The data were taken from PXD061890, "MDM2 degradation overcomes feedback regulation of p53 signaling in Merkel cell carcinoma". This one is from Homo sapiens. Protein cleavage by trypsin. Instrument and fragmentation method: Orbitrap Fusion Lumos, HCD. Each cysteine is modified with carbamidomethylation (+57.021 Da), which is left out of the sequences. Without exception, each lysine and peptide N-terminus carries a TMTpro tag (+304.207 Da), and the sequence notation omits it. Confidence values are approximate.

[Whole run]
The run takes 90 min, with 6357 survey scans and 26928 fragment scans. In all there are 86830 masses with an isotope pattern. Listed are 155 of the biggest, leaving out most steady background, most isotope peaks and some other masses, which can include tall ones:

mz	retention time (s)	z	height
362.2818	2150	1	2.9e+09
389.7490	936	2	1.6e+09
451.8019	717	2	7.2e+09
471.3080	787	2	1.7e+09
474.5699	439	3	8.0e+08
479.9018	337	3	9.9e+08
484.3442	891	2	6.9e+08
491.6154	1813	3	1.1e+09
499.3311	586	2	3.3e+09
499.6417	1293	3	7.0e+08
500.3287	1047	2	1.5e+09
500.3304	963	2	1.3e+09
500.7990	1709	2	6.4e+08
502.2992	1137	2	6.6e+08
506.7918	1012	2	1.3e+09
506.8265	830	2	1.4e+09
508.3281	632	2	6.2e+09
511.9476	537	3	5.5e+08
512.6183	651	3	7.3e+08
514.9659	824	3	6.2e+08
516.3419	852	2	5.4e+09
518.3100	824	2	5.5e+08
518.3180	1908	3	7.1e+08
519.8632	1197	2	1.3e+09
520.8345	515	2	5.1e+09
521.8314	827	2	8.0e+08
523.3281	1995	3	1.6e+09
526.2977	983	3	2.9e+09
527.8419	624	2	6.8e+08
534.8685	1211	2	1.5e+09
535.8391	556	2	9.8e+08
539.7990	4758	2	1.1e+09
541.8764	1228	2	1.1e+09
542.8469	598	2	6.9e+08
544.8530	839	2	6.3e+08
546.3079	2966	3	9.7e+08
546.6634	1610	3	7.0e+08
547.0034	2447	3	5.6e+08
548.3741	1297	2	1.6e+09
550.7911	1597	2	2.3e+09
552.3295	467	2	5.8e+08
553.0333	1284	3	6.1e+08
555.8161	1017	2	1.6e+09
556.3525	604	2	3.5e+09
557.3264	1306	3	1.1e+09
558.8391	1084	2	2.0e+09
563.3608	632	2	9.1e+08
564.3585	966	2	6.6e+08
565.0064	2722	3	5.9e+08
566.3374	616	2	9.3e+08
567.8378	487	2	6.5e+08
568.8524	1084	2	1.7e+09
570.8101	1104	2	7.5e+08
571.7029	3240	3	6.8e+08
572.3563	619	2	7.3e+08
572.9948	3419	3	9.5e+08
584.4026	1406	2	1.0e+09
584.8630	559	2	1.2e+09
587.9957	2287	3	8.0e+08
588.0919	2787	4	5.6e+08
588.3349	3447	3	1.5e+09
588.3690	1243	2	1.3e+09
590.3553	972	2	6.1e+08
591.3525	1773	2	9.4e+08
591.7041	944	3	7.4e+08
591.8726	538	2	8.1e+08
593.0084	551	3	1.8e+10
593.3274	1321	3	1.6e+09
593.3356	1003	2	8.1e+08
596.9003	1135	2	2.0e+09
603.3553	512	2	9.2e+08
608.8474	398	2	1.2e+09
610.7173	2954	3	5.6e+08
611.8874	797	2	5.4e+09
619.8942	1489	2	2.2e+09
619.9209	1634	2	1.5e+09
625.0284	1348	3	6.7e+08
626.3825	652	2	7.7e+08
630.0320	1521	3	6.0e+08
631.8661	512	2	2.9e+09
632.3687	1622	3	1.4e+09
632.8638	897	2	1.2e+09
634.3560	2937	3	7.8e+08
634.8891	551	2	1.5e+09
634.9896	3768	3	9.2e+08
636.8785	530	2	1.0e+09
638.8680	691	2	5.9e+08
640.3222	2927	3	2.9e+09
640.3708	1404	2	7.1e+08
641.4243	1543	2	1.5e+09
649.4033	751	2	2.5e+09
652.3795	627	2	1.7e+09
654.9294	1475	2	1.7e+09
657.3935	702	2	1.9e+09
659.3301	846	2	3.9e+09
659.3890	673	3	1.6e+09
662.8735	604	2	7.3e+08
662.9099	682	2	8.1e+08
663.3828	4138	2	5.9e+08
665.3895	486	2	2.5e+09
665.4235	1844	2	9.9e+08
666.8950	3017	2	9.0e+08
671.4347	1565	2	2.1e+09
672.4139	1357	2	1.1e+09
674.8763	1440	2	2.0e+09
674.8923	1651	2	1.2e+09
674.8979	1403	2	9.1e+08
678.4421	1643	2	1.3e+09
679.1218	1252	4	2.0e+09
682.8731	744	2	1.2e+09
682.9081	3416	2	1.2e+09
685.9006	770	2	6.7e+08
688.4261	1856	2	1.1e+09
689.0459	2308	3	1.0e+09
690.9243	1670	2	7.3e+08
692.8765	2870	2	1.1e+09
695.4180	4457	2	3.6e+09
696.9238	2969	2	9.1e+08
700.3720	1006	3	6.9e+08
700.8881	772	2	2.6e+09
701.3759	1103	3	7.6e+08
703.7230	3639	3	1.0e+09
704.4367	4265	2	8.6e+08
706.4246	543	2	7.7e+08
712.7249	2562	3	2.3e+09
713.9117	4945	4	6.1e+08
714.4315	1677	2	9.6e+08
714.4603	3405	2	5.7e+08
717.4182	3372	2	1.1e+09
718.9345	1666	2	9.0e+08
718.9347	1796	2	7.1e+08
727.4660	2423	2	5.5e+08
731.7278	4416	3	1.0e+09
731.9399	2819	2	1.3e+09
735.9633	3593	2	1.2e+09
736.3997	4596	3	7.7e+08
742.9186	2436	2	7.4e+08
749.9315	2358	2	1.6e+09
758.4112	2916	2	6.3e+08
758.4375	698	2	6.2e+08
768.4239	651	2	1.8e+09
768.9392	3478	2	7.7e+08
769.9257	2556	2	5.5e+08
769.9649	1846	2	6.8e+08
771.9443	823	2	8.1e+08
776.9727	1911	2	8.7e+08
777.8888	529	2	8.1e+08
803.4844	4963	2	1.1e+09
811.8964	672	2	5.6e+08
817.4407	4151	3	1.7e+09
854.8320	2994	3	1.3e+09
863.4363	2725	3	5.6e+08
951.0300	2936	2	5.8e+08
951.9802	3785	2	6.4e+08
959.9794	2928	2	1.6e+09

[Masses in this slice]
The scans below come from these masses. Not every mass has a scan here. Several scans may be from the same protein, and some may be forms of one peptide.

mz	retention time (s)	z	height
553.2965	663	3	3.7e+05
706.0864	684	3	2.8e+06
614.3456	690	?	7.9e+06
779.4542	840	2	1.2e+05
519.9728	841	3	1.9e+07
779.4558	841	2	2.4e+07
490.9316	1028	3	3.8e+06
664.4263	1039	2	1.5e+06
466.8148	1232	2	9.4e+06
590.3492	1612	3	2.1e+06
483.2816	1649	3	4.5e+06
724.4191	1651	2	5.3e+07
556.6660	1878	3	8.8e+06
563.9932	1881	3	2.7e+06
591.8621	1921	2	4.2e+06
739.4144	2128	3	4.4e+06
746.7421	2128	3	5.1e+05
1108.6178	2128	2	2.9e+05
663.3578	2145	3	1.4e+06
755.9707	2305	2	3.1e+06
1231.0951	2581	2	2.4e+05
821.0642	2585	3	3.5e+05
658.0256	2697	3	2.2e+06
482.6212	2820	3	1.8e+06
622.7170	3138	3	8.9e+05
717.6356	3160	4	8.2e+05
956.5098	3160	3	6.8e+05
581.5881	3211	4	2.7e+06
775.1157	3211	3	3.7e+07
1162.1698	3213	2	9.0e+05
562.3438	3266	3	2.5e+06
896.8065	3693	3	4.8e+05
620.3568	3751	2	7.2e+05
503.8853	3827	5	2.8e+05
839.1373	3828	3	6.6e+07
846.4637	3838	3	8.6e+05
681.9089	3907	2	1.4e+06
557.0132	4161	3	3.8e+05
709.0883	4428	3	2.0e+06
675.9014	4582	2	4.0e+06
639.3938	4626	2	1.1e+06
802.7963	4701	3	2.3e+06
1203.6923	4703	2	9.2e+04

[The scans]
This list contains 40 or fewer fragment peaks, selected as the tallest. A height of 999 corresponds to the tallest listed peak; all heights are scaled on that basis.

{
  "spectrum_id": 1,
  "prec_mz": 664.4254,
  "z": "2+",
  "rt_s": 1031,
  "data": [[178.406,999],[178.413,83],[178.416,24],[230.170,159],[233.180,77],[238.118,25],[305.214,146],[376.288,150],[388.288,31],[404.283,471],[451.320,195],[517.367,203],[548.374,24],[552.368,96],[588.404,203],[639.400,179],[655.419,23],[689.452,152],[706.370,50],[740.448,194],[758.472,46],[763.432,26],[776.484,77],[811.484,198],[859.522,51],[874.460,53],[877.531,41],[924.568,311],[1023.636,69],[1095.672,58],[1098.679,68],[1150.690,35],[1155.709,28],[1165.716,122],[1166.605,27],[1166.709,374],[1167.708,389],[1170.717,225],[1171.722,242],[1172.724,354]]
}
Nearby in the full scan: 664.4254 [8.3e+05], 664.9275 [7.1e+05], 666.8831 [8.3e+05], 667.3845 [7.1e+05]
Proposed peptides: {"VLATSTK": "50%", "VIATSTK": "50%"}
Annotation (top candidate): whole tag = 305.214, a(1) = 376.288, b(1) = 404.283, y(1) = 451.320, b(2) = 517.367, y(2) = 552.368, b(3) = 588.404, y(3) = 639.400, p-H2O^2 = 655.419, b(4) = 689.452, y(4) = 740.448, b(5)-H2O = 758.472, b(5) = 776.484, y(5) = 811.484, b(6)-H2O = 859.522, b(6) = 877.531, y(6) = 924.568

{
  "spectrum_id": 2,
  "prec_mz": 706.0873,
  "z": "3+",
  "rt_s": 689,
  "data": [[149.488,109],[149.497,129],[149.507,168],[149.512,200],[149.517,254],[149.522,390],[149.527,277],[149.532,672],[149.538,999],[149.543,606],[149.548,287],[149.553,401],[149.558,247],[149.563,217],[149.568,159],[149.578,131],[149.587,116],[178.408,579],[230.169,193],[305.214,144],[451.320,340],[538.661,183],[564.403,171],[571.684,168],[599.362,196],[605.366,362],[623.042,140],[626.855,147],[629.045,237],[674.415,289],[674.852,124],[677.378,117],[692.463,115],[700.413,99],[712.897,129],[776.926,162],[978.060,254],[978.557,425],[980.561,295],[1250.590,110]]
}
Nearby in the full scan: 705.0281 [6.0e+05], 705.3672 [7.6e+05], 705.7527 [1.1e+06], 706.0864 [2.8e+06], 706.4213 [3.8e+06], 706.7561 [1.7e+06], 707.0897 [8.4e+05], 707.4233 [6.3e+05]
Proposed peptides: {"KQEEETAQLK": "90%"}
Annotation: whole tag = 305.214, y(1) = 451.320, y(2) = 564.403, b(5)^2 = 626.855, b(6)^2 = 677.378, y(3) = 692.463, p-NH3^3 = 700.413, b(7)^2 = 712.897, b(8)^2 = 776.926

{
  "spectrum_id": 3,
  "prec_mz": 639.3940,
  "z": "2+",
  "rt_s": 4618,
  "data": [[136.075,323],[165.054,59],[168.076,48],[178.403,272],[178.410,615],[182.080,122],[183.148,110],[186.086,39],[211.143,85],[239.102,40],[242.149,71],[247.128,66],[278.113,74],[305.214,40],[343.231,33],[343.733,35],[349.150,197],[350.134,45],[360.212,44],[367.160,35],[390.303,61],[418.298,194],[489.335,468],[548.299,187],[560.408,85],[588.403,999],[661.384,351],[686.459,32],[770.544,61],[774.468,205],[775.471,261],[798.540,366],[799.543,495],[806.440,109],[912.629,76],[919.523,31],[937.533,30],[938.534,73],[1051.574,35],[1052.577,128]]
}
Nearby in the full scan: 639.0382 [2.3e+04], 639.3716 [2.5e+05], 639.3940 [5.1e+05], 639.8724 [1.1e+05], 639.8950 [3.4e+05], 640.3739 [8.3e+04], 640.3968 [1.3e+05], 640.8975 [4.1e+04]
Proposed peptides: {"IAVPLIQGY": "99%"}
Annotation: imm. Y = 136.075, y(1) = 182.080, internal-PL-CO = 183.148, internal-QG = 186.086, internal-PL = 211.143, y(2) = 239.102, internal-IQ = 242.149, whole tag = 305.214, y(3)-H2O = 349.150, y(3)-NH3 = 350.134, y(3) = 367.160, a(1) = 390.303, b(1) = 418.298, b(2) = 489.335, a(3) = 560.408, b(3) = 588.403, a(5) = 770.544, b(5) = 798.540

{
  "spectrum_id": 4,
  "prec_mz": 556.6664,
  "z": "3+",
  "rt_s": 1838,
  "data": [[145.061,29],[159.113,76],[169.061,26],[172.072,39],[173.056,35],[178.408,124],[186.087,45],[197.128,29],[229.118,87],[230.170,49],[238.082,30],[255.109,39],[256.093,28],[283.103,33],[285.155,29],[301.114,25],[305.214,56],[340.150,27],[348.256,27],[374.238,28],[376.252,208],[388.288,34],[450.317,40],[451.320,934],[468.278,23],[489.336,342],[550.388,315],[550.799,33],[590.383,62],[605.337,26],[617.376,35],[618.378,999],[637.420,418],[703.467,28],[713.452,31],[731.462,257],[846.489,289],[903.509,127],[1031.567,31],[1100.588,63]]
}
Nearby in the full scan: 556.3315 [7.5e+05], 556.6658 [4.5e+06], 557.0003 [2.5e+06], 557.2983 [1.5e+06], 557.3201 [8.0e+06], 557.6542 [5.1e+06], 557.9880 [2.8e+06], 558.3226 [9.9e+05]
Proposed peptides: {"ALELDGQSVK": "99%"}
Annotation: internal-DG-CO = 145.061, internal-DG = 173.056, internal-GQ = 186.087, internal-LD = 229.118, internal-DGQ = 301.114, whole tag = 305.214, a(1) = 348.256, y(4)-H2O^2 = 374.238, b(1) = 376.252, y(1) = 451.320, b(2) = 489.336, y(2) = 550.388, a(3) = 590.383, b(3) = 618.378, y(3) = 637.420, a(4) = 703.467, b(4)-H2O = 713.452, b(4) = 731.462, b(5) = 846.489, b(6) = 903.509, b(7) = 1031.567, b(8)-H2O = 1100.588

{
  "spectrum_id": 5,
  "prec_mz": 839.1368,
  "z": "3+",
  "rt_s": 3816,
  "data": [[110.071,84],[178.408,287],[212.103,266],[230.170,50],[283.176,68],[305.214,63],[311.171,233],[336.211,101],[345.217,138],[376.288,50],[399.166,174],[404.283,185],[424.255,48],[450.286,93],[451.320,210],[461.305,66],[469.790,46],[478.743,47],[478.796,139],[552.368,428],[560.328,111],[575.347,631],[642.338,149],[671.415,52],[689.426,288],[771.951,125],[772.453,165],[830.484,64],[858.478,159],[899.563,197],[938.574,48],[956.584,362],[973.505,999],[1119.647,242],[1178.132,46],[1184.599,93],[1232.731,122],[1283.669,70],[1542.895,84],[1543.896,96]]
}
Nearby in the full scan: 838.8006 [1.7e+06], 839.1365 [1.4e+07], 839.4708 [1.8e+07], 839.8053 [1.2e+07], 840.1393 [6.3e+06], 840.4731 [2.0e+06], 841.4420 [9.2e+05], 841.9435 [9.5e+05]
Proposed peptides: {"VGNPWDPNVLYGPLHTK": "99%"}
Annotation: imm. H = 110.071, internal-NP = 212.103, whole tag = 305.214, internal-PNV = 311.171, y(3)-H2O^2 = 336.211, y(3)^2 = 345.217, a(1) = 376.288, internal-PWD = 399.166, b(1) = 404.283, internal-PNVL = 424.255, y(5)^2 = 450.286, y(1) = 451.320, b(2) = 461.305, y(6)-H2O^2 = 469.790, y(6)^2 = 478.796, y(2) = 552.368, y(7)^2 = 560.328, b(3) = 575.347, y(3)-H2O = 671.415, y(3) = 689.426, y(11)^2 = 771.951, y(11)^2+i = 772.453, a(5) = 830.484, b(5) = 858.478, y(5) = 899.563, y(6)-H2O = 938.574, y(6) = 956.584, b(6) = 973.505, y(7) = 1119.647, b(8) = 1184.599, y(8) = 1232.731, b(9) = 1283.669, y(11) = 1542.895, y(11)+i = 1543.896

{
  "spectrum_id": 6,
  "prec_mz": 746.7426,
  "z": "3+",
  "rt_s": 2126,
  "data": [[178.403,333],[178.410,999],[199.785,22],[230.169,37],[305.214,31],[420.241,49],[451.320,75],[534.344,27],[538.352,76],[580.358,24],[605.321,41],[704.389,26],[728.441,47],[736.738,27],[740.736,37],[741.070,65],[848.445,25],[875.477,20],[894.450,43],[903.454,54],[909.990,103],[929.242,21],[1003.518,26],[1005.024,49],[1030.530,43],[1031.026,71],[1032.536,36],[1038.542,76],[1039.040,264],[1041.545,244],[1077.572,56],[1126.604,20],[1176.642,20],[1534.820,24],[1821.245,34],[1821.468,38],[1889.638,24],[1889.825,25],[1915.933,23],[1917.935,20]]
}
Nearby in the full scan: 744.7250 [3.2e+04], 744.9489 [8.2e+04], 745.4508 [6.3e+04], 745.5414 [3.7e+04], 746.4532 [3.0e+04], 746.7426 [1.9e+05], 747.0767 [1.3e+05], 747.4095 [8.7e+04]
Proposed peptides: {"DANVSGTLVSSSTLEK + a sodium ion in place of a proton (+21.982 Da) (site open)": "40%", "none of these": "60%"}
Annotation: whole tag = 305.214, b(1) = 420.241, y(1) = 451.320, b(3) = 605.321, b(4) = 704.389, p-H2O^3 = 740.736, p-NH3^3 = 741.070, b(6) = 848.445, y(15)^2 = 909.990, y(7) = 1077.572, y(8) = 1176.642, y(12) = 1534.820

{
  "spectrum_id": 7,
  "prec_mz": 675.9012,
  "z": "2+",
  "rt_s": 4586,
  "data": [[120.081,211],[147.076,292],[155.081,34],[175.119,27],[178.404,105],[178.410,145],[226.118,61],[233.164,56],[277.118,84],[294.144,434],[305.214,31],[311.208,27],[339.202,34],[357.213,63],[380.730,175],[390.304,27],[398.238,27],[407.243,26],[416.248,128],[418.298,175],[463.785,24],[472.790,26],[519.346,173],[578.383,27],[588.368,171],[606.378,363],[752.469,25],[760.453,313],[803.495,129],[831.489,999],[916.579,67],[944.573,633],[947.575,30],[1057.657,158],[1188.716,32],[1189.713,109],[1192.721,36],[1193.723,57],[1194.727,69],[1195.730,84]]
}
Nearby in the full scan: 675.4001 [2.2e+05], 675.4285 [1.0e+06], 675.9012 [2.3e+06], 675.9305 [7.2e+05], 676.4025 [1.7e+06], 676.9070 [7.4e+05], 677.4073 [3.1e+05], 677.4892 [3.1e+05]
Proposed peptides: {"LTSPGALLFQ": "99%"}
Annotation: imm. F = 120.081, y(1) = 147.076, internal-PG = 155.081, internal-PGA = 226.118, y(2)-NH3 = 277.118, y(2) = 294.144, whole tag = 305.214, internal-PGAL = 339.202, a(1) = 390.304, b(1) = 418.298, b(2) = 519.346, a(3) = 578.383, b(3)-H2O = 588.368, b(3) = 606.378, b(5) = 760.453, a(6) = 803.495, b(6) = 831.489, a(7) = 916.579, b(7) = 944.573, b(8) = 1057.657

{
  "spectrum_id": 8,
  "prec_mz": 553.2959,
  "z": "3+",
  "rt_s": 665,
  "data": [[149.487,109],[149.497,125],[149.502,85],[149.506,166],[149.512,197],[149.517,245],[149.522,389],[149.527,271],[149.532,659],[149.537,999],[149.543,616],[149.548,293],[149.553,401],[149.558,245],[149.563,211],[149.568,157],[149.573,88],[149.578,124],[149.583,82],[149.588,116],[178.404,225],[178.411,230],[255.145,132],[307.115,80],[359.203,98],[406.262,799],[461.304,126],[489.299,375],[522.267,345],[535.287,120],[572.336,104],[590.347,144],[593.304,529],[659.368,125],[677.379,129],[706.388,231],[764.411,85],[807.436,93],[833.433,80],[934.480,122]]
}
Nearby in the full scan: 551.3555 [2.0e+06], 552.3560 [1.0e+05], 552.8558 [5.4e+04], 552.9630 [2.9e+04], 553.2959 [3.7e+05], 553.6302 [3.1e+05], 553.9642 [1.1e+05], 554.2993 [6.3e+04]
Proposed peptides: {"TPSSSSTLAYSPR": "99%"}
Annotation: y(2)-NH3 = 255.145, y(3) = 359.203, b(1) = 406.262, y(4) = 522.267, b(3)-H2O = 572.336, b(3) = 590.347, y(5) = 593.304, b(4)-H2O = 659.368, b(4) = 677.379, y(6) = 706.388, b(5) = 764.411, y(7) = 807.436, b(6)-H2O = 833.433, b(7)-H2O = 934.480

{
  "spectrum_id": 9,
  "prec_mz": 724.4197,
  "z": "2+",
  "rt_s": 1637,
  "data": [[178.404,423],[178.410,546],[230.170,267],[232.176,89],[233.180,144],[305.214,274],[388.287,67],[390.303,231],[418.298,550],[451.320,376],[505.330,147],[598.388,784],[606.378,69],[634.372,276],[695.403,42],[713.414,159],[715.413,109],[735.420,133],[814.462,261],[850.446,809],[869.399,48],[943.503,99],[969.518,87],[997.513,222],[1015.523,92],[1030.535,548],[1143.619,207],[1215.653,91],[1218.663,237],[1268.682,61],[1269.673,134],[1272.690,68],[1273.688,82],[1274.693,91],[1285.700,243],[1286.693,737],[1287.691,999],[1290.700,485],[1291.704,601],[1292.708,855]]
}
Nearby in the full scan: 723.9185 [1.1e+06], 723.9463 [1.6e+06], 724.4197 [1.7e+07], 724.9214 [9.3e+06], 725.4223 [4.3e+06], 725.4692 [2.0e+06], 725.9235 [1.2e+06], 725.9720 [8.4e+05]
Proposed peptides: {"LSETDFK": "99%"}
Annotation: whole tag = 305.214, a(1) = 390.303, b(1) = 418.298, y(1) = 451.320, b(2) = 505.330, y(2) = 598.388, a(3) = 606.378, b(3) = 634.372, y(3)-H2O = 695.403, y(3) = 713.414, p-H2O^2 = 715.413, b(4) = 735.420, y(4) = 814.462, b(5) = 850.446, y(5) = 943.503, a(6) = 969.518, b(6) = 997.513, y(6) = 1030.535

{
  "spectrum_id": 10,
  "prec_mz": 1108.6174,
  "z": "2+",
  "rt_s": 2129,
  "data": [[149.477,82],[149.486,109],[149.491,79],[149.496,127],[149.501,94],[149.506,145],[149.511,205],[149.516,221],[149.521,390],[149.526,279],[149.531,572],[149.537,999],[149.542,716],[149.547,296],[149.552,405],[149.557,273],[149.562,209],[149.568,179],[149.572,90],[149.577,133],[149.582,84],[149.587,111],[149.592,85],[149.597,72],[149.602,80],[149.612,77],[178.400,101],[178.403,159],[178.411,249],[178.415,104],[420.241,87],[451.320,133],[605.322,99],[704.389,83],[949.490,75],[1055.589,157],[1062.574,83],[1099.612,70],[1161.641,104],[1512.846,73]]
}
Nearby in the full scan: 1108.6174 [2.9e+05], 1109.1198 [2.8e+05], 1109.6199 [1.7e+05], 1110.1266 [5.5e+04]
Proposed peptides: {"DANVSGTLVSSSTLEK": "90%"}
Annotation: b(1) = 420.241, y(1) = 451.320, b(3) = 605.322, b(4) = 704.389, b(7) = 949.490, y(7) = 1055.589, b(8) = 1062.574, p-H2O^2 = 1099.612, b(9) = 1161.641, y(12) = 1512.846

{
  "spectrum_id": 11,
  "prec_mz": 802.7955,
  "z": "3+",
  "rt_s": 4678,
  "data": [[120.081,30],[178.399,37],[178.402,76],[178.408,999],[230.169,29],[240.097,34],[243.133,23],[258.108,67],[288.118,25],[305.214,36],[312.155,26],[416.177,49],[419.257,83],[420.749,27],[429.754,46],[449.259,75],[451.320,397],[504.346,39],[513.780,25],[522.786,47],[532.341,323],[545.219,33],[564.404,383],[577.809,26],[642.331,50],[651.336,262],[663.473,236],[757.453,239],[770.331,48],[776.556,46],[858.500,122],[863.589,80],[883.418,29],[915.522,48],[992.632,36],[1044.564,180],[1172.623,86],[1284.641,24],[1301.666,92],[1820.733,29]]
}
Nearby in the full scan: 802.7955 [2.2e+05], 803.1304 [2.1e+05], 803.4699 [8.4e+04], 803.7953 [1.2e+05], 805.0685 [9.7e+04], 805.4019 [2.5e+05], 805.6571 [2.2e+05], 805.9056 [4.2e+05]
Proposed peptides: {"NLPQTGEQELESLVLK": "99%"}
Annotation: internal-EQ-H2O = 240.097, internal-EL = 243.133, internal-EQ = 258.108, internal-TGE = 288.118, whole tag = 305.214, internal-QTGE = 416.177, b(1) = 419.257, y(1) = 451.320, a(2) = 504.346, b(2) = 532.341, y(2) = 564.404, y(3) = 663.473, b(4) = 757.453, y(4) = 776.556, b(5) = 858.500, y(5) = 863.589, b(6) = 915.522, y(6) = 992.632, b(7) = 1044.564, b(8) = 1172.623, b(9)-NH3 = 1284.641, b(9) = 1301.666

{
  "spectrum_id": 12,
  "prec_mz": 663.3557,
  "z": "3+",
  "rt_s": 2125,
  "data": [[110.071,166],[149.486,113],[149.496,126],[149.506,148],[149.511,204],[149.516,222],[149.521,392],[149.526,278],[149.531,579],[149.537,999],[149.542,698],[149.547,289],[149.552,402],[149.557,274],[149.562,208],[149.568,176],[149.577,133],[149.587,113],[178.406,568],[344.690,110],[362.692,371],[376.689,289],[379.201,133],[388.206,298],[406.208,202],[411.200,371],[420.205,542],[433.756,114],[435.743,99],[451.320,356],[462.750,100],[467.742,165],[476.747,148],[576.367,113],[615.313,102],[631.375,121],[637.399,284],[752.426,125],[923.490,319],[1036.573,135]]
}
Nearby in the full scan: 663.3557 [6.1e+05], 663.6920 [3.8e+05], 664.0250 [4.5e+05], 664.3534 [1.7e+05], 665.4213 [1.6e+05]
Proposed peptides: {"M[+15.9949]YHSLLGNDWK": "99%"}
Annotation: imm. H = 110.071, b(3)^2 = 376.689, b(4)-H2O^2 = 411.200, b(4)^2 = 420.205, y(1) = 451.320, b(5)-H2O^2 = 467.742, b(5)^2 = 476.747, b(2) = 615.313, y(2) = 637.399, y(3) = 752.426, y(5) = 923.490, y(6) = 1036.573

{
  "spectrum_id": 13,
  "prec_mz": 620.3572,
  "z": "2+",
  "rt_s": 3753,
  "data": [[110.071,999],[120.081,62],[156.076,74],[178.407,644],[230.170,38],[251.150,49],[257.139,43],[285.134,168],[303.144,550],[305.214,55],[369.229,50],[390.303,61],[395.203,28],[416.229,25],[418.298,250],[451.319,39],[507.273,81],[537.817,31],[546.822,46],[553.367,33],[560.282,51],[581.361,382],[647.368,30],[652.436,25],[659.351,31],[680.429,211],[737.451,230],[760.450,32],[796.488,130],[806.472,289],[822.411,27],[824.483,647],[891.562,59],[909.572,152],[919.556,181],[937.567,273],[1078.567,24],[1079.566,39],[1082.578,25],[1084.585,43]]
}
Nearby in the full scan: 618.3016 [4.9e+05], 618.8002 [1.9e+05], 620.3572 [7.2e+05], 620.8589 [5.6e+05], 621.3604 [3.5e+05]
Proposed peptides: {"LYVGSLHF": "99%"}
Annotation: imm. H = 110.071, imm. F = 120.081, internal-LH = 251.150, y(2)-H2O = 285.134, y(2) = 303.144, whole tag = 305.214, a(1) = 390.303, internal-GSLH = 395.203, y(3) = 416.229, b(1) = 418.298, b(7)^2 = 537.817, a(2) = 553.367, y(5) = 560.282, b(2) = 581.361, a(3) = 652.436, y(6) = 659.351, b(3) = 680.429, b(4) = 737.451, a(5) = 796.488, b(5)-H2O = 806.472, y(7) = 822.411, b(5) = 824.483, a(6) = 909.572, b(6)-H2O = 919.556, b(6) = 937.567

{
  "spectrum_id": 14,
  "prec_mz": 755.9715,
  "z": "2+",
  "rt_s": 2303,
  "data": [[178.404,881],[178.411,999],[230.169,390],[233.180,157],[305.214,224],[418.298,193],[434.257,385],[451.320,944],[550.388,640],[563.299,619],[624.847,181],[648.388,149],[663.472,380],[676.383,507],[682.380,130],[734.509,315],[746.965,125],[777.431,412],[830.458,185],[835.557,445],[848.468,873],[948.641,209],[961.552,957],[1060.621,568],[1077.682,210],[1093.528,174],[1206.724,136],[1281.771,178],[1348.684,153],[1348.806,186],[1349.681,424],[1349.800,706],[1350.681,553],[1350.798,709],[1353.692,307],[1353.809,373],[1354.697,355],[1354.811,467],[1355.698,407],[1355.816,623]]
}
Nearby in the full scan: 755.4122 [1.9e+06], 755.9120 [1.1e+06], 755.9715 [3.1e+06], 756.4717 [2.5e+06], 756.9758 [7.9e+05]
Proposed peptides: {"EEITAIVK": "99%"}
Annotation: whole tag = 305.214, b(1) = 434.257, y(1) = 451.320, y(2) = 550.388, b(2) = 563.299, a(3) = 648.388, y(3) = 663.472, b(3) = 676.383, y(4) = 734.509, p-H2O^2 = 746.965, b(4) = 777.431, b(5)-H2O = 830.458, y(5) = 835.557, b(5) = 848.468, y(6) = 948.641, b(6) = 961.552, b(7) = 1060.621, y(7) = 1077.682

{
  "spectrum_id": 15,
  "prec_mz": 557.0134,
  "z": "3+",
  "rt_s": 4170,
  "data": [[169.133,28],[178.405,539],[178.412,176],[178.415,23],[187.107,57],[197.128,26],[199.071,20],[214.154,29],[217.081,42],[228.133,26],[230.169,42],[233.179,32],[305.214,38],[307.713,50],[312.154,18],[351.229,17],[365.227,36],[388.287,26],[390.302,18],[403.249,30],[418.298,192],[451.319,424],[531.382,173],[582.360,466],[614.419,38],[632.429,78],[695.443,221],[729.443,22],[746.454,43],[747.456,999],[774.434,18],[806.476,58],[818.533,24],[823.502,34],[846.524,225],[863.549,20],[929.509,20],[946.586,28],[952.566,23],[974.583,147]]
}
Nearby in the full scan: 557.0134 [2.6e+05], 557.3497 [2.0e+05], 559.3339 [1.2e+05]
Proposed peptides: {"LLTDVQLMK": "99%"}
Annotation: internal-TD-H2O = 199.071, internal-TD = 217.081, internal-VQ = 228.133, whole tag = 305.214, a(1) = 390.302, b(1) = 418.298, y(1) = 451.319, b(2) = 531.382, y(2) = 582.360, b(3)-H2O = 614.419, b(3) = 632.429, y(3) = 695.443, b(4)-H2O = 729.443, b(4) = 747.456, y(4)-NH3 = 806.476, a(5) = 818.533, y(4) = 823.502, b(5) = 846.524, a(6) = 946.586, b(6) = 974.583

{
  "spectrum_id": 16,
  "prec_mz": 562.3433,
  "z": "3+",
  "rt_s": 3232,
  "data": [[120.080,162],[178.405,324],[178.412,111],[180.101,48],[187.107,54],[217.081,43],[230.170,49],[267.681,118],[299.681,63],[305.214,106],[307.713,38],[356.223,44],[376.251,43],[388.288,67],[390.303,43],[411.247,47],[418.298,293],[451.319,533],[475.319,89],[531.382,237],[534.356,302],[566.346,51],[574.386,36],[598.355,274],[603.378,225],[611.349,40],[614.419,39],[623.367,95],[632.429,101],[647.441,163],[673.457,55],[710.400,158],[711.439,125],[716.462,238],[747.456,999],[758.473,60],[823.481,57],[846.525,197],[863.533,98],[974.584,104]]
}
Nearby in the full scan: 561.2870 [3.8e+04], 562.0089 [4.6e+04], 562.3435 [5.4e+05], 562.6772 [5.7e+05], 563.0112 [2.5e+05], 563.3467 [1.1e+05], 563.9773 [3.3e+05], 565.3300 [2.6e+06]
Compared with scan 15, this peptide measures about 15.99 Da heavier. The peaks in common include scan 15's b(1), b(2), b(3), b(4), b(5), b(6) and y(1). Moved by the same mass: that scan's y(2) to 598.355, y(3) to 711.439.
Proposed peptides: {"LLTDVQLM[+15.9949]K": "99%"}
Annotation: internal-TD = 217.081, y(2)-CH4SO^2 = 267.681, y(2)^2 = 299.681, whole tag = 305.214, y(3)^2 = 356.223, a(1) = 390.303, b(1) = 418.298, y(1) = 451.319, b(2) = 531.382, y(2)-CH4SO = 534.356, y(2) = 598.355, b(3)-H2O = 614.419, b(3) = 632.429, y(3)-CH4SO = 647.441, y(3) = 711.439, b(4) = 747.456, b(5) = 846.525, b(6) = 974.584

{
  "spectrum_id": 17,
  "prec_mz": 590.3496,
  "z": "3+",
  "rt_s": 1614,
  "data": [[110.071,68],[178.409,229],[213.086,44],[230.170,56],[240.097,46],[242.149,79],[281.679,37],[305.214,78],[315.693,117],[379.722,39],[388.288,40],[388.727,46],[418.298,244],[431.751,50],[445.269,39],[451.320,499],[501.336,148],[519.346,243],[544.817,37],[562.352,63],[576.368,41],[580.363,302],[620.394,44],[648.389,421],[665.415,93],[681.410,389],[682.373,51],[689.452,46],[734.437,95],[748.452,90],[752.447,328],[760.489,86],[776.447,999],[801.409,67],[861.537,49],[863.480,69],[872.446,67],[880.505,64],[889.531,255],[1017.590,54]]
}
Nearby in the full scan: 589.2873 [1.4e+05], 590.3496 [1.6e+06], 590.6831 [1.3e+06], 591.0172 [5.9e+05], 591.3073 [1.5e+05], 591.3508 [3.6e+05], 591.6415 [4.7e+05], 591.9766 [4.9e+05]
Proposed peptides: {"LTEQLQATEK": "99%"}
Annotation: internal-QL = 242.149, y(2)-H2O^2 = 281.679, whole tag = 305.214, b(1) = 418.298, y(5)-H2O^2 = 431.751, y(1) = 451.320, b(2)-H2O = 501.336, b(2) = 519.346, y(2)-H2O = 562.352, y(2) = 580.363, a(3) = 620.394, b(3) = 648.389, y(3) = 681.410, y(4)-H2O = 734.437, a(4) = 748.452, y(4) = 752.447, b(4) = 776.447, a(5) = 861.537, y(5)-NH3 = 863.480, y(5) = 880.505, b(5) = 889.531, b(6) = 1017.590

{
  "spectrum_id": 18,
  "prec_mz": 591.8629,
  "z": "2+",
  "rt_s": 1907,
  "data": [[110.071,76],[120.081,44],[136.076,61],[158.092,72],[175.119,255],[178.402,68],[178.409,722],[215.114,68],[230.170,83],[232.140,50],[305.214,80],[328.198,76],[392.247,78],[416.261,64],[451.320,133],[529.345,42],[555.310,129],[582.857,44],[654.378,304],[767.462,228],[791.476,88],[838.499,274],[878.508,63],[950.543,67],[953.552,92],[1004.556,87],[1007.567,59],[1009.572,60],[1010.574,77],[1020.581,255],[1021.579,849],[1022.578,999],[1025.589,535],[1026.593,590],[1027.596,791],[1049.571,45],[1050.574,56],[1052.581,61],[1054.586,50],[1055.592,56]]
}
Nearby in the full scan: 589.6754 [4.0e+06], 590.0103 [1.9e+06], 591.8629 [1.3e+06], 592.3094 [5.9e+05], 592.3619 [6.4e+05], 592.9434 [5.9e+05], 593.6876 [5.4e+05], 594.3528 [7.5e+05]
Proposed peptides: {"SYVLALGR": "99%"}
Annotation: imm. Y = 136.076, y(1)-NH3 = 158.092, y(1) = 175.119, y(2)-NH3 = 215.114, y(2) = 232.140, whole tag = 305.214, y(3)-NH3 = 328.198, b(1) = 392.247, y(4) = 416.261, y(5) = 529.345, b(2) = 555.310, p-H2O^2 = 582.857, b(3) = 654.378, b(4) = 767.462, y(7) = 791.476, b(5) = 838.499

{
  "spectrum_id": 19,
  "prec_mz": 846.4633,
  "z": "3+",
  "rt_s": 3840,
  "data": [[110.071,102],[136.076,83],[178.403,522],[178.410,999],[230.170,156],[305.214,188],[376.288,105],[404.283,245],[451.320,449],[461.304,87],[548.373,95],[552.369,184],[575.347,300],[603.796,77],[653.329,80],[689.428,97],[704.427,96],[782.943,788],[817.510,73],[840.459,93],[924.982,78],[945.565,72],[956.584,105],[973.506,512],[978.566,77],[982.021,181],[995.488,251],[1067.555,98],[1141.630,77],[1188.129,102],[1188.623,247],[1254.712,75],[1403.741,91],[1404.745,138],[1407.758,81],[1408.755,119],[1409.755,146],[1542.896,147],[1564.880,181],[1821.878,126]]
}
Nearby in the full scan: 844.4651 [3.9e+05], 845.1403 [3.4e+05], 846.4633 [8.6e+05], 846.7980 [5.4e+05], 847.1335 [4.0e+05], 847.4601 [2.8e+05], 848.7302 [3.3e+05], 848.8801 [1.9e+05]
Proposed peptides: not identified

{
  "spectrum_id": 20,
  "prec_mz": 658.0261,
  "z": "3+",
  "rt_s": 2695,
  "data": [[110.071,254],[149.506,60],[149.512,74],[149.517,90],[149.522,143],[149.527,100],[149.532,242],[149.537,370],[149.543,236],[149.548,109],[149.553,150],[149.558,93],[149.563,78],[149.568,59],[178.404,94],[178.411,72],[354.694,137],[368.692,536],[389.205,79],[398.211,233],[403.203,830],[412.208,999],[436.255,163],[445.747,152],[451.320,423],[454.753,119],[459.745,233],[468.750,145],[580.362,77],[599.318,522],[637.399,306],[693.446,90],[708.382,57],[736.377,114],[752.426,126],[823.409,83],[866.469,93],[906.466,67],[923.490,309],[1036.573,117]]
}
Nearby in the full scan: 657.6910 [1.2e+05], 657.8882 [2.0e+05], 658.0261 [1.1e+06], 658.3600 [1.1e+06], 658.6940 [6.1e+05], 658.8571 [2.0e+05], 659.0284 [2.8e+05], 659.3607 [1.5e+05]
Compared with scan 12, the neutral mass is about 15.99 Da lighter. Recurring here: that scan's y(1), y(2), y(3), y(5) and y(6). Moved by the same mass, divided by the ion's charge: scan 12's b(2) to 599.318, b(3)^2 to 368.692, b(4)^2 to 412.208, b(5)^2 to 468.750.
Proposed peptides: {"MYHSLLGNDWK": "99%"}
Annotation: imm. H = 110.071, b(3)^2 = 368.692, b(4)-H2O^2 = 403.203, b(4)^2 = 412.208, b(1) = 436.255, y(1) = 451.320, b(5)-H2O^2 = 459.745, b(5)^2 = 468.750, b(2) = 599.318, y(2) = 637.399, a(3) = 708.382, b(3) = 736.377, y(3) = 752.426, b(4) = 823.409, y(4) = 866.469, y(5)-NH3 = 906.466, y(5) = 923.490, y(6) = 1036.573

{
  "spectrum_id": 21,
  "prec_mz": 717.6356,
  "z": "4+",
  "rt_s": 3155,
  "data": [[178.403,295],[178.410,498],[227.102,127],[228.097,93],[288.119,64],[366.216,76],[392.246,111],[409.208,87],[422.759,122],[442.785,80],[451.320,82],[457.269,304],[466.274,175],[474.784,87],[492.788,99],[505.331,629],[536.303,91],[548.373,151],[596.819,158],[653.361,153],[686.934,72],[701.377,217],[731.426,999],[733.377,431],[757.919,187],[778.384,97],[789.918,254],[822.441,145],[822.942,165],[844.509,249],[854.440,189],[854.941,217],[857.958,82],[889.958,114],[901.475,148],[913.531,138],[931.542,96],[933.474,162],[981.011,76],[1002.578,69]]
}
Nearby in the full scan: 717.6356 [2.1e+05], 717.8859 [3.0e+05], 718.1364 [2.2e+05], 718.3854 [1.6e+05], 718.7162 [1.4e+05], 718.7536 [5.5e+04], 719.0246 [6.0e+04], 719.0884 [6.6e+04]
Proposed peptides: {"SLPELSASAELCIEDRPM[+15.9949]PK": "99%"}
Annotation: internal-PE = 227.102, internal-SAE = 288.119, b(1) = 392.246, y(5)-CH4SO^2 = 442.785, y(1) = 451.320, y(5)-NH3^2 = 466.274, y(5)^2 = 474.784, b(2) = 505.331, y(2) = 548.373, y(7)^2 = 596.819, y(8)^2 = 653.361, y(9)-CH4SO^2 = 701.377, b(4) = 731.426, y(9)^2 = 733.377, y(10)-CH4SO^2 = 757.919, y(10)^2 = 789.918, y(11)-CH4SO^2 = 822.441, y(11)-CH4SO^2+i = 822.942, b(5) = 844.509, y(11)^2 = 854.440, y(11)^2+i = 854.941, y(12)-CH4SO^2 = 857.958, y(12)^2 = 889.958, y(13)-CH4SO^2 = 901.475, b(6)-H2O = 913.531, b(6) = 931.542, y(13)^2 = 933.474, b(7) = 1002.578

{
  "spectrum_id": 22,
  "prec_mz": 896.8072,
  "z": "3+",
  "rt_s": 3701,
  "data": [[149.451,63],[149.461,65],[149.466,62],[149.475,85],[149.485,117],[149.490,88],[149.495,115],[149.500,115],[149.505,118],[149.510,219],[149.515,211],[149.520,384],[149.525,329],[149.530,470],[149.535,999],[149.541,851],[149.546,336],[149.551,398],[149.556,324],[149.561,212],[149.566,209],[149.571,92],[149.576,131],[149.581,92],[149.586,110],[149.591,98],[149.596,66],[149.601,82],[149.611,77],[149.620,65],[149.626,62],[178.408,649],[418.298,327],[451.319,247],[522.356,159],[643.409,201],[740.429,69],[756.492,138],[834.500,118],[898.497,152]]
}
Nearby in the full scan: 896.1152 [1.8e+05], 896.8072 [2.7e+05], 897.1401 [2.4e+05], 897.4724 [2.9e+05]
Proposed peptides: {"LPGAICSLTCGGADIGTAM[+15.9949]AK": "90%"}
Annotation: b(1) = 418.298, y(1) = 451.319, y(2) = 522.356, b(4) = 643.409, y(4) = 740.429, b(5) = 756.492, y(6)-CH4SO = 834.500, y(6) = 898.497

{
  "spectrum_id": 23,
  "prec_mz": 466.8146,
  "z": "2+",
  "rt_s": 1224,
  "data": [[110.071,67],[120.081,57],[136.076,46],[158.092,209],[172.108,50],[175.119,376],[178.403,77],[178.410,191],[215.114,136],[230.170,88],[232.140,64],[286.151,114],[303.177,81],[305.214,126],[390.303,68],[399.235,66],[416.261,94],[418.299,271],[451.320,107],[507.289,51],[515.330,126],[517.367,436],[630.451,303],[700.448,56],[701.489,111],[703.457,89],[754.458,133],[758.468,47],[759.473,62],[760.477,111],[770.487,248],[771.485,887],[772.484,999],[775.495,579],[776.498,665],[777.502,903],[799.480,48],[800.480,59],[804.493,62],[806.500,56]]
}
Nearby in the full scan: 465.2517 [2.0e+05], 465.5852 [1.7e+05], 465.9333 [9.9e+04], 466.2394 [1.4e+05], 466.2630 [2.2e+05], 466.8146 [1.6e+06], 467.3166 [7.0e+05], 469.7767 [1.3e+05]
Proposed peptides: none found

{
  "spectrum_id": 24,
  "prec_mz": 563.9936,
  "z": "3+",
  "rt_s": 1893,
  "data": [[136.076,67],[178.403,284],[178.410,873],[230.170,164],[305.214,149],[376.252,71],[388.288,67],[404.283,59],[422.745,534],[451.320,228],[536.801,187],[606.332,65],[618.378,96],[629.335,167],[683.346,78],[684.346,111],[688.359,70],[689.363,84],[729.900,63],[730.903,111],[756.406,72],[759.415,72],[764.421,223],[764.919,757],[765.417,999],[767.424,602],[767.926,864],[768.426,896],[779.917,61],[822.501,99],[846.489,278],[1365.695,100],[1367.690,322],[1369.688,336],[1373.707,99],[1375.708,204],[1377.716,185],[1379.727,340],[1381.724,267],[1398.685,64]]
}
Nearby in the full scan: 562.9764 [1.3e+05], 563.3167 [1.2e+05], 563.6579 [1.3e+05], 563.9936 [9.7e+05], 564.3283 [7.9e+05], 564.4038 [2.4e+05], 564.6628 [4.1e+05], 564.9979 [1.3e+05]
Proposed peptides: {"ALELDGQSVK and a sodium ion in place of a proton (+21.982 Da), position not fixed by the fragments": "35%", "none of these": "65%"}
Annotation: whole tag = 305.214, b(1) = 376.252, y(1) = 451.320, y(7)^2 = 536.801, b(3) = 618.378, y(5) = 822.501

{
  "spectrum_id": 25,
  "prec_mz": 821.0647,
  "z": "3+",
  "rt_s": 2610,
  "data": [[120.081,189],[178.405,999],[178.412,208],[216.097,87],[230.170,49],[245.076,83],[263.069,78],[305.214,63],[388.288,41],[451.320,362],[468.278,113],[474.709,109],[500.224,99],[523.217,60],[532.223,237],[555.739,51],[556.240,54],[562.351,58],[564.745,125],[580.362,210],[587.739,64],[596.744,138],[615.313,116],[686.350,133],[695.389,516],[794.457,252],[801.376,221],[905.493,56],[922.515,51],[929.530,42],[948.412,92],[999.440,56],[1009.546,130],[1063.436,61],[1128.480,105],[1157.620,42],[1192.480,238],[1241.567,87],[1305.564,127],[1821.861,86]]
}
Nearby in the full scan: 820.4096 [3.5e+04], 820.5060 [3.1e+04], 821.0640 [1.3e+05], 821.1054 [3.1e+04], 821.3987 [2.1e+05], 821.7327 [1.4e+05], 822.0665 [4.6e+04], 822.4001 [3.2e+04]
Proposed peptides: {"YM[+15.9949]ADM[+15.9949]DELFSQVDEK": "99%"}
Annotation: imm. F = 120.081, internal-SQ = 216.097, internal-DE = 245.076, internal-DM[+15.9949] = 263.069, whole tag = 305.214, y(1) = 451.320, b(1) = 468.278, y(2)-H2O = 562.351, y(2) = 580.362, b(2) = 615.313, b(3) = 686.350, y(3) = 695.389, y(4) = 794.457, b(4) = 801.376, y(5)-NH3 = 905.493, y(5) = 922.515, b(5) = 948.412, b(6)-CH4SO = 999.440, y(6) = 1009.546, b(6) = 1063.436, b(7)-CH4SO = 1128.480, b(7) = 1192.480, b(8)-CH4SO = 1241.567, b(8) = 1305.564

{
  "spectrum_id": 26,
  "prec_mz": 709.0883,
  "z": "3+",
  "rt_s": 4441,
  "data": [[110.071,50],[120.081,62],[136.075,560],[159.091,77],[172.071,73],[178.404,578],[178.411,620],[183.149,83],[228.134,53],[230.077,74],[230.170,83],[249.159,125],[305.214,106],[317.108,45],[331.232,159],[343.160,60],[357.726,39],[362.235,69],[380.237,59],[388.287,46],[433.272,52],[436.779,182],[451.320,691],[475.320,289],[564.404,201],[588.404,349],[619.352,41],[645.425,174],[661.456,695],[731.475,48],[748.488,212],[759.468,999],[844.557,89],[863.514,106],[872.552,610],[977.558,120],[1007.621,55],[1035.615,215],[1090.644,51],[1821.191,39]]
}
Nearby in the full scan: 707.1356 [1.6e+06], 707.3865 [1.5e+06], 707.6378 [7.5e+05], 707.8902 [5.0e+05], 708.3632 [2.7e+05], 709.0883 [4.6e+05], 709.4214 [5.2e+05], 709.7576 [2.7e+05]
Proposed peptides: {"GLIGNLYLNDSPLK": "99%"}
Annotation: imm. Y = 136.075, internal-GN = 172.071, internal-NL = 228.134, internal-ND = 230.077, whole tag = 305.214, internal-NDS = 317.108, y(3)^2 = 331.232, internal-LND = 343.160, b(1) = 362.235, y(1) = 451.320, b(2) = 475.320, y(2) = 564.404, b(3) = 588.404, b(4) = 645.425, y(3) = 661.456, a(5) = 731.475, y(4) = 748.488, b(5) = 759.468, a(6) = 844.557, y(5) = 863.514, b(6) = 872.552, y(6) = 977.558, a(7) = 1007.621, b(7) = 1035.615, y(7) = 1090.644

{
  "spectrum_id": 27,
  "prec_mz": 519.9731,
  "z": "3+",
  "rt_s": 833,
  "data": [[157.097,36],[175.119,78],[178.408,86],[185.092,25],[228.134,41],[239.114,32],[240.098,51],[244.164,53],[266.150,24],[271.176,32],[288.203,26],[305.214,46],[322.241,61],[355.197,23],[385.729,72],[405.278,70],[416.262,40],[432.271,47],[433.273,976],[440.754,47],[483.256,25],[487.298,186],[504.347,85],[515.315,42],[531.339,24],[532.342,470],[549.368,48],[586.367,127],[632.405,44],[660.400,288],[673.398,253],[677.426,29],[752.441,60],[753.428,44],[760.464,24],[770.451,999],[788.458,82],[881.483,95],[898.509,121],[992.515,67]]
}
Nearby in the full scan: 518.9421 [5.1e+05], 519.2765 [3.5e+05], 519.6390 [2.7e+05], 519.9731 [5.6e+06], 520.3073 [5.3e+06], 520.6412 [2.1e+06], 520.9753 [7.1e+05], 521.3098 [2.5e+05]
Proposed peptides: {"QVQQPSVAQLR": "99%"}
Annotation: internal-PS-CO = 157.097, y(1) = 175.119, internal-PS = 185.092, internal-VQ = 228.134, y(2)-NH3 = 271.176, y(2) = 288.203, whole tag = 305.214, internal-PSVA = 355.197, y(7)^2 = 385.729, a(1) = 405.278, y(3) = 416.262, b(1) = 433.273, y(8)-H2O^2 = 440.754, internal-PSVAQ = 483.256, y(4) = 487.298, a(2) = 504.347, b(2)-NH3 = 515.315, b(2) = 532.342, y(5) = 586.367, a(3) = 632.405, b(3) = 660.400, y(6) = 673.398, y(7)-H2O = 752.441, y(7)-NH3 = 753.428, a(4) = 760.464, y(7) = 770.451, b(4) = 788.458, y(8)-NH3 = 881.483, y(8) = 898.509

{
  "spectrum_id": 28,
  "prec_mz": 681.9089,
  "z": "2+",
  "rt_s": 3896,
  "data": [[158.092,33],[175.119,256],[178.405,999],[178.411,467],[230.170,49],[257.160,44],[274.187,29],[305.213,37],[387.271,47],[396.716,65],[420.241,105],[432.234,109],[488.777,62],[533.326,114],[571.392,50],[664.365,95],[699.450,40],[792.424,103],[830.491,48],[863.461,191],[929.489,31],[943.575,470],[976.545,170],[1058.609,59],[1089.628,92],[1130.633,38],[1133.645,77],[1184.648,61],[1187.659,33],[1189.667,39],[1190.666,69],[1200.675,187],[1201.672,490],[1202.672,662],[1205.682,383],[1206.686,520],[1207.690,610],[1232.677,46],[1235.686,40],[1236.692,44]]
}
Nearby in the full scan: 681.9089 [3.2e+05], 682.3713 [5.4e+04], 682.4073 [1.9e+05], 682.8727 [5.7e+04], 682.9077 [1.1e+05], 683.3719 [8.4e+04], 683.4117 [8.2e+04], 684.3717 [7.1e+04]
Proposed peptides: {"DIMQALLVR": "99%"}
Annotation: y(1)-NH3 = 158.092, y(1) = 175.119, y(2)-NH3 = 257.160, y(2) = 274.187, whole tag = 305.213, y(3) = 387.271, b(1) = 420.241, b(2) = 533.326, y(5) = 571.392, b(3) = 664.365, y(6) = 699.450, b(4) = 792.424, y(7) = 830.491, b(5) = 863.461, y(8) = 943.575, b(6) = 976.545, b(7) = 1089.628

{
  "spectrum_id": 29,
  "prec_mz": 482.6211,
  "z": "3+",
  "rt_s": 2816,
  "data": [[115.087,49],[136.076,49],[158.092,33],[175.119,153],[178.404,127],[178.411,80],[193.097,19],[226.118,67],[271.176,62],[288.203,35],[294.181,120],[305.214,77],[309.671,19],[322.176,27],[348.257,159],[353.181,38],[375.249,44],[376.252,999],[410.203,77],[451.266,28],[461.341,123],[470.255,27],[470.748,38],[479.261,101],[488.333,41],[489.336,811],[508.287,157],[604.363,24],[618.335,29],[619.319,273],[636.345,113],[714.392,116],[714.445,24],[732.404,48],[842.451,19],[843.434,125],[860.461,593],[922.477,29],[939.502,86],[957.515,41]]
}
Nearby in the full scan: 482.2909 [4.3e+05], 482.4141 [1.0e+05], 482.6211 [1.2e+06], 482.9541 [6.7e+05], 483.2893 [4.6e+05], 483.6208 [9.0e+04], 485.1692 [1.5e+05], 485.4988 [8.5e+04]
Proposed peptides: no confident match

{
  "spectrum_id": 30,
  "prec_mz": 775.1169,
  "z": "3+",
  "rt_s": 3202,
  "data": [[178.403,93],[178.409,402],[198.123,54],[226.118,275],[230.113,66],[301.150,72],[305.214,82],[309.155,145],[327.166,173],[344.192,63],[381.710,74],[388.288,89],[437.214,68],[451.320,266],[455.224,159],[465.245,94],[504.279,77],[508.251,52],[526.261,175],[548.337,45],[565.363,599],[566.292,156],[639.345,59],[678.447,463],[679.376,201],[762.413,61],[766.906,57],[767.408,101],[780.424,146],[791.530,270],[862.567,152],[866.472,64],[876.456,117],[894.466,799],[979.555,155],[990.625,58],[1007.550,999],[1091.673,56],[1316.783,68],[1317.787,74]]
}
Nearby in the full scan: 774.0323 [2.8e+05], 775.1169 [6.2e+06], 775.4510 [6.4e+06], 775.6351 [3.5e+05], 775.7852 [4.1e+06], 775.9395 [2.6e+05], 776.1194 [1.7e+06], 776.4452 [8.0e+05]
Proposed peptides: {"CTLTNIPQTQALLNK": "99%"}
Annotation: internal-PQ-CO = 198.123, internal-PQ = 226.118, internal-QT = 230.113, internal-TQA = 301.150, whole tag = 305.214, internal-PQT-H2O = 309.155, internal-PQT = 327.166, y(1) = 451.320, internal-PQTQ = 455.224, b(1) = 465.245, internal-PQTQA = 526.261, y(2)-NH3 = 548.337, y(2) = 565.363, b(2) = 566.292, internal-PQTQAL = 639.345, y(3) = 678.447, b(3) = 679.376, b(4)-H2O = 762.413, b(4) = 780.424, y(4) = 791.530, y(5) = 862.567, a(5) = 866.472, b(5)-H2O = 876.456, b(5) = 894.466, a(6) = 979.555, y(6) = 990.625, b(6) = 1007.550, y(7) = 1091.673, y(9) = 1316.783, y(9)+i = 1317.787

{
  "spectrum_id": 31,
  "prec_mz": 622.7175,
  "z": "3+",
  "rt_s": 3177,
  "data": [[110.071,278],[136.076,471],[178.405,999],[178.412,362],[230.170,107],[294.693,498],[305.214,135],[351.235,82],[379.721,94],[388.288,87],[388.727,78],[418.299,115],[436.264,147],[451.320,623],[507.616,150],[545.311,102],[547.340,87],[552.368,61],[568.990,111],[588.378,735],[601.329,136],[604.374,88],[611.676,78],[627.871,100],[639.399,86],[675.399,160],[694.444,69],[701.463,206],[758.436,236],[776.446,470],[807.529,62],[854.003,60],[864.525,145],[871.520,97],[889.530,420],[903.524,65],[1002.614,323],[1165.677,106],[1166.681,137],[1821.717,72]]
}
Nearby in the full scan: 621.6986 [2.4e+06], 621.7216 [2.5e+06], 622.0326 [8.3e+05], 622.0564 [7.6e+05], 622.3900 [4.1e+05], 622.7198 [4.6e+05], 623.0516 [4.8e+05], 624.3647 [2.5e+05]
Proposed peptides: {"IEGATLLYIHK": "99%"}
Annotation: imm. H = 110.071, imm. Y = 136.076, y(2)^2 = 294.693, whole tag = 305.214, y(3)^2 = 351.235, b(1) = 418.299, y(1) = 451.320, b(2) = 547.340, y(2) = 588.378, b(4) = 675.399, y(3) = 701.463, b(5)-H2O = 758.436, b(5) = 776.446, y(4) = 864.525, b(6)-H2O = 871.520, b(6) = 889.530, b(7) = 1002.614, b(8) = 1165.677, b(8)+i = 1166.681

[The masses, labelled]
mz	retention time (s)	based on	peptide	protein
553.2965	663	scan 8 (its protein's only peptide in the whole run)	TPSSSSTLAYSPR	TRAF7 (rests on one peptide)
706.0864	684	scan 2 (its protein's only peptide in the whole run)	KQEEETAQLK	RABGAP1L (rests on one peptide)
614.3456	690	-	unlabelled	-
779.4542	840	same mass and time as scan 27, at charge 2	QVQQPSVAQLR	WTAP
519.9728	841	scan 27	QVQQPSVAQLR	WTAP
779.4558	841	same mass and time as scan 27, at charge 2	QVQQPSVAQLR	WTAP
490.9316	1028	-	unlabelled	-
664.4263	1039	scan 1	VLATSTK (I or L uncertain)	RPL6 (or a close relative)
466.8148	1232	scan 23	unlabelled	-
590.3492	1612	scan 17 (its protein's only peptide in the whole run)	LTEQLQATEK	ZFC3H1 (rests on one peptide)
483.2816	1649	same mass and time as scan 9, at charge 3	LSETDFK	WTAP
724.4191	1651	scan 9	LSETDFK	WTAP
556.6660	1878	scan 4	ALELDGQSVK	STUB1
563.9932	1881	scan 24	ALELDGQSVK with a sodium ion in place of a proton (+21.982 Da); the site is not settled (only a guess)	STUB1, if the peptide is right
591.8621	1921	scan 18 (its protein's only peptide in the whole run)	SYVLALGR	DPH2 (rests on one peptide)
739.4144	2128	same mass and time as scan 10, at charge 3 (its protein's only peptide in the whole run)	DANVSGTLVSSSTLEK	PAWR (rests on one peptide)
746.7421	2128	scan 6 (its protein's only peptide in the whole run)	DANVSGTLVSSSTLEK and a sodium ion in place of a proton (+21.982 Da), position not fixed by the fragments (only a guess)	PAWR, if the peptide is right (rests on one peptide)
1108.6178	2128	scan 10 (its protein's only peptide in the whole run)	DANVSGTLVSSSTLEK	PAWR (rests on one peptide)
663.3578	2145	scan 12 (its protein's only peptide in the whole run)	M[+15.9949]YHSLLGNDWK	TTF1 (rests on one peptide)
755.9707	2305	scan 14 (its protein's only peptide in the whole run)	EEITAIVK	ARAP1 (rests on one peptide)
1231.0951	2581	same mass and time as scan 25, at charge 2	YM[+15.9949]ADM[+15.9949]DELFSQVDEK	STUB1
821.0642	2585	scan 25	YM[+15.9949]ADM[+15.9949]DELFSQVDEK	STUB1
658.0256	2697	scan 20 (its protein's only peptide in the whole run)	MYHSLLGNDWK	TTF1 (rests on one peptide)
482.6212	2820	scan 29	unlabelled	-
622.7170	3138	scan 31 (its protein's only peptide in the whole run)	IEGATLLYIHK	EXOC8 (rests on one peptide)
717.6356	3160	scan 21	SLPELSASAELCIEDRPM[+15.9949]PK	BUB1B
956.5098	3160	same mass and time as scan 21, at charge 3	SLPELSASAELCIEDRPM[+15.9949]PK	BUB1B
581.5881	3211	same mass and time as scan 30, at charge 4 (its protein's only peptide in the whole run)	CTLTNIPQTQALLNK	SEC24B (rests on one peptide)
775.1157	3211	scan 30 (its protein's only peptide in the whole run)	CTLTNIPQTQALLNK	SEC24B (rests on one peptide)
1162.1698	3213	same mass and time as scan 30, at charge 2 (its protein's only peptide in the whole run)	CTLTNIPQTQALLNK	SEC24B (rests on one peptide)
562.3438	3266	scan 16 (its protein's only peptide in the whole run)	LLTDVQLM[+15.9949]K	HSF1 (rests on one peptide)
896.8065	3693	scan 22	LPGAICSLTCGGADIGTAM[+15.9949]AK	ALDH7A1
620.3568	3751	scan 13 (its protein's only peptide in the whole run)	LYVGSLHF	RBM39 (or a close relative) (rests on one peptide)
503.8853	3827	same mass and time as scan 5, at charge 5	VGNPWDPNVLYGPLHTK	ALDH7A1
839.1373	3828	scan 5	VGNPWDPNVLYGPLHTK	ALDH7A1
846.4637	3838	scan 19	unlabelled	-
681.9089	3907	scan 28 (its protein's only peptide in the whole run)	DIMQALLVR	TERF2 (rests on one peptide)
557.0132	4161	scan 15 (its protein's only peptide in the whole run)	LLTDVQLMK	HSF1 (rests on one peptide)
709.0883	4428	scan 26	GLIGNLYLNDSPLK	GLB1L2
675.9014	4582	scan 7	LTSPGALLFQ	BUB1B
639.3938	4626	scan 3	IAVPLIQGY	GLB1L2
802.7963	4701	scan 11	NLPQTGEQELESLVLK	INPPL1
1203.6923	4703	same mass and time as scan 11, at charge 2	NLPQTGEQELESLVLK	INPPL1

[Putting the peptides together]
- Scans 3 and 26: 2 peptides of Beta-galactosidase-1-like protein 2 (GLB1L2, Q8IW92). These scans cover residues 470-478 and 503-516 of its 636 residues.
- Scans 4 and 25: 2 peptides of E3 ubiquitin-protein ligase CHIP (STUB1, Q9UNE7). These scans cover residues 86-95 and 207-221 of its 303 residues. Scan 24 may belong here too.
- Scans 5 and 22: 2 peptides of Alpha-aminoadipic semialdehyde dehydrogenase (ALDH7A1, P49419). These scans cover residues 243-263 and 359-375 of its 539 residues.
- Scans 7 and 21: 2 peptides of Mitotic checkpoint serine/threonine-protein kinase BUB1 beta (BUB1B, O60566). These scans cover residues 733-752 and 1041-1050 of its 1050 residues.
- Scans 9 and 27: 2 peptides of Pre-mRNA-splicing regulator WTAP (WTAP, Q15007). These scans cover residues 13-19 and 99-109 of its 396 residues.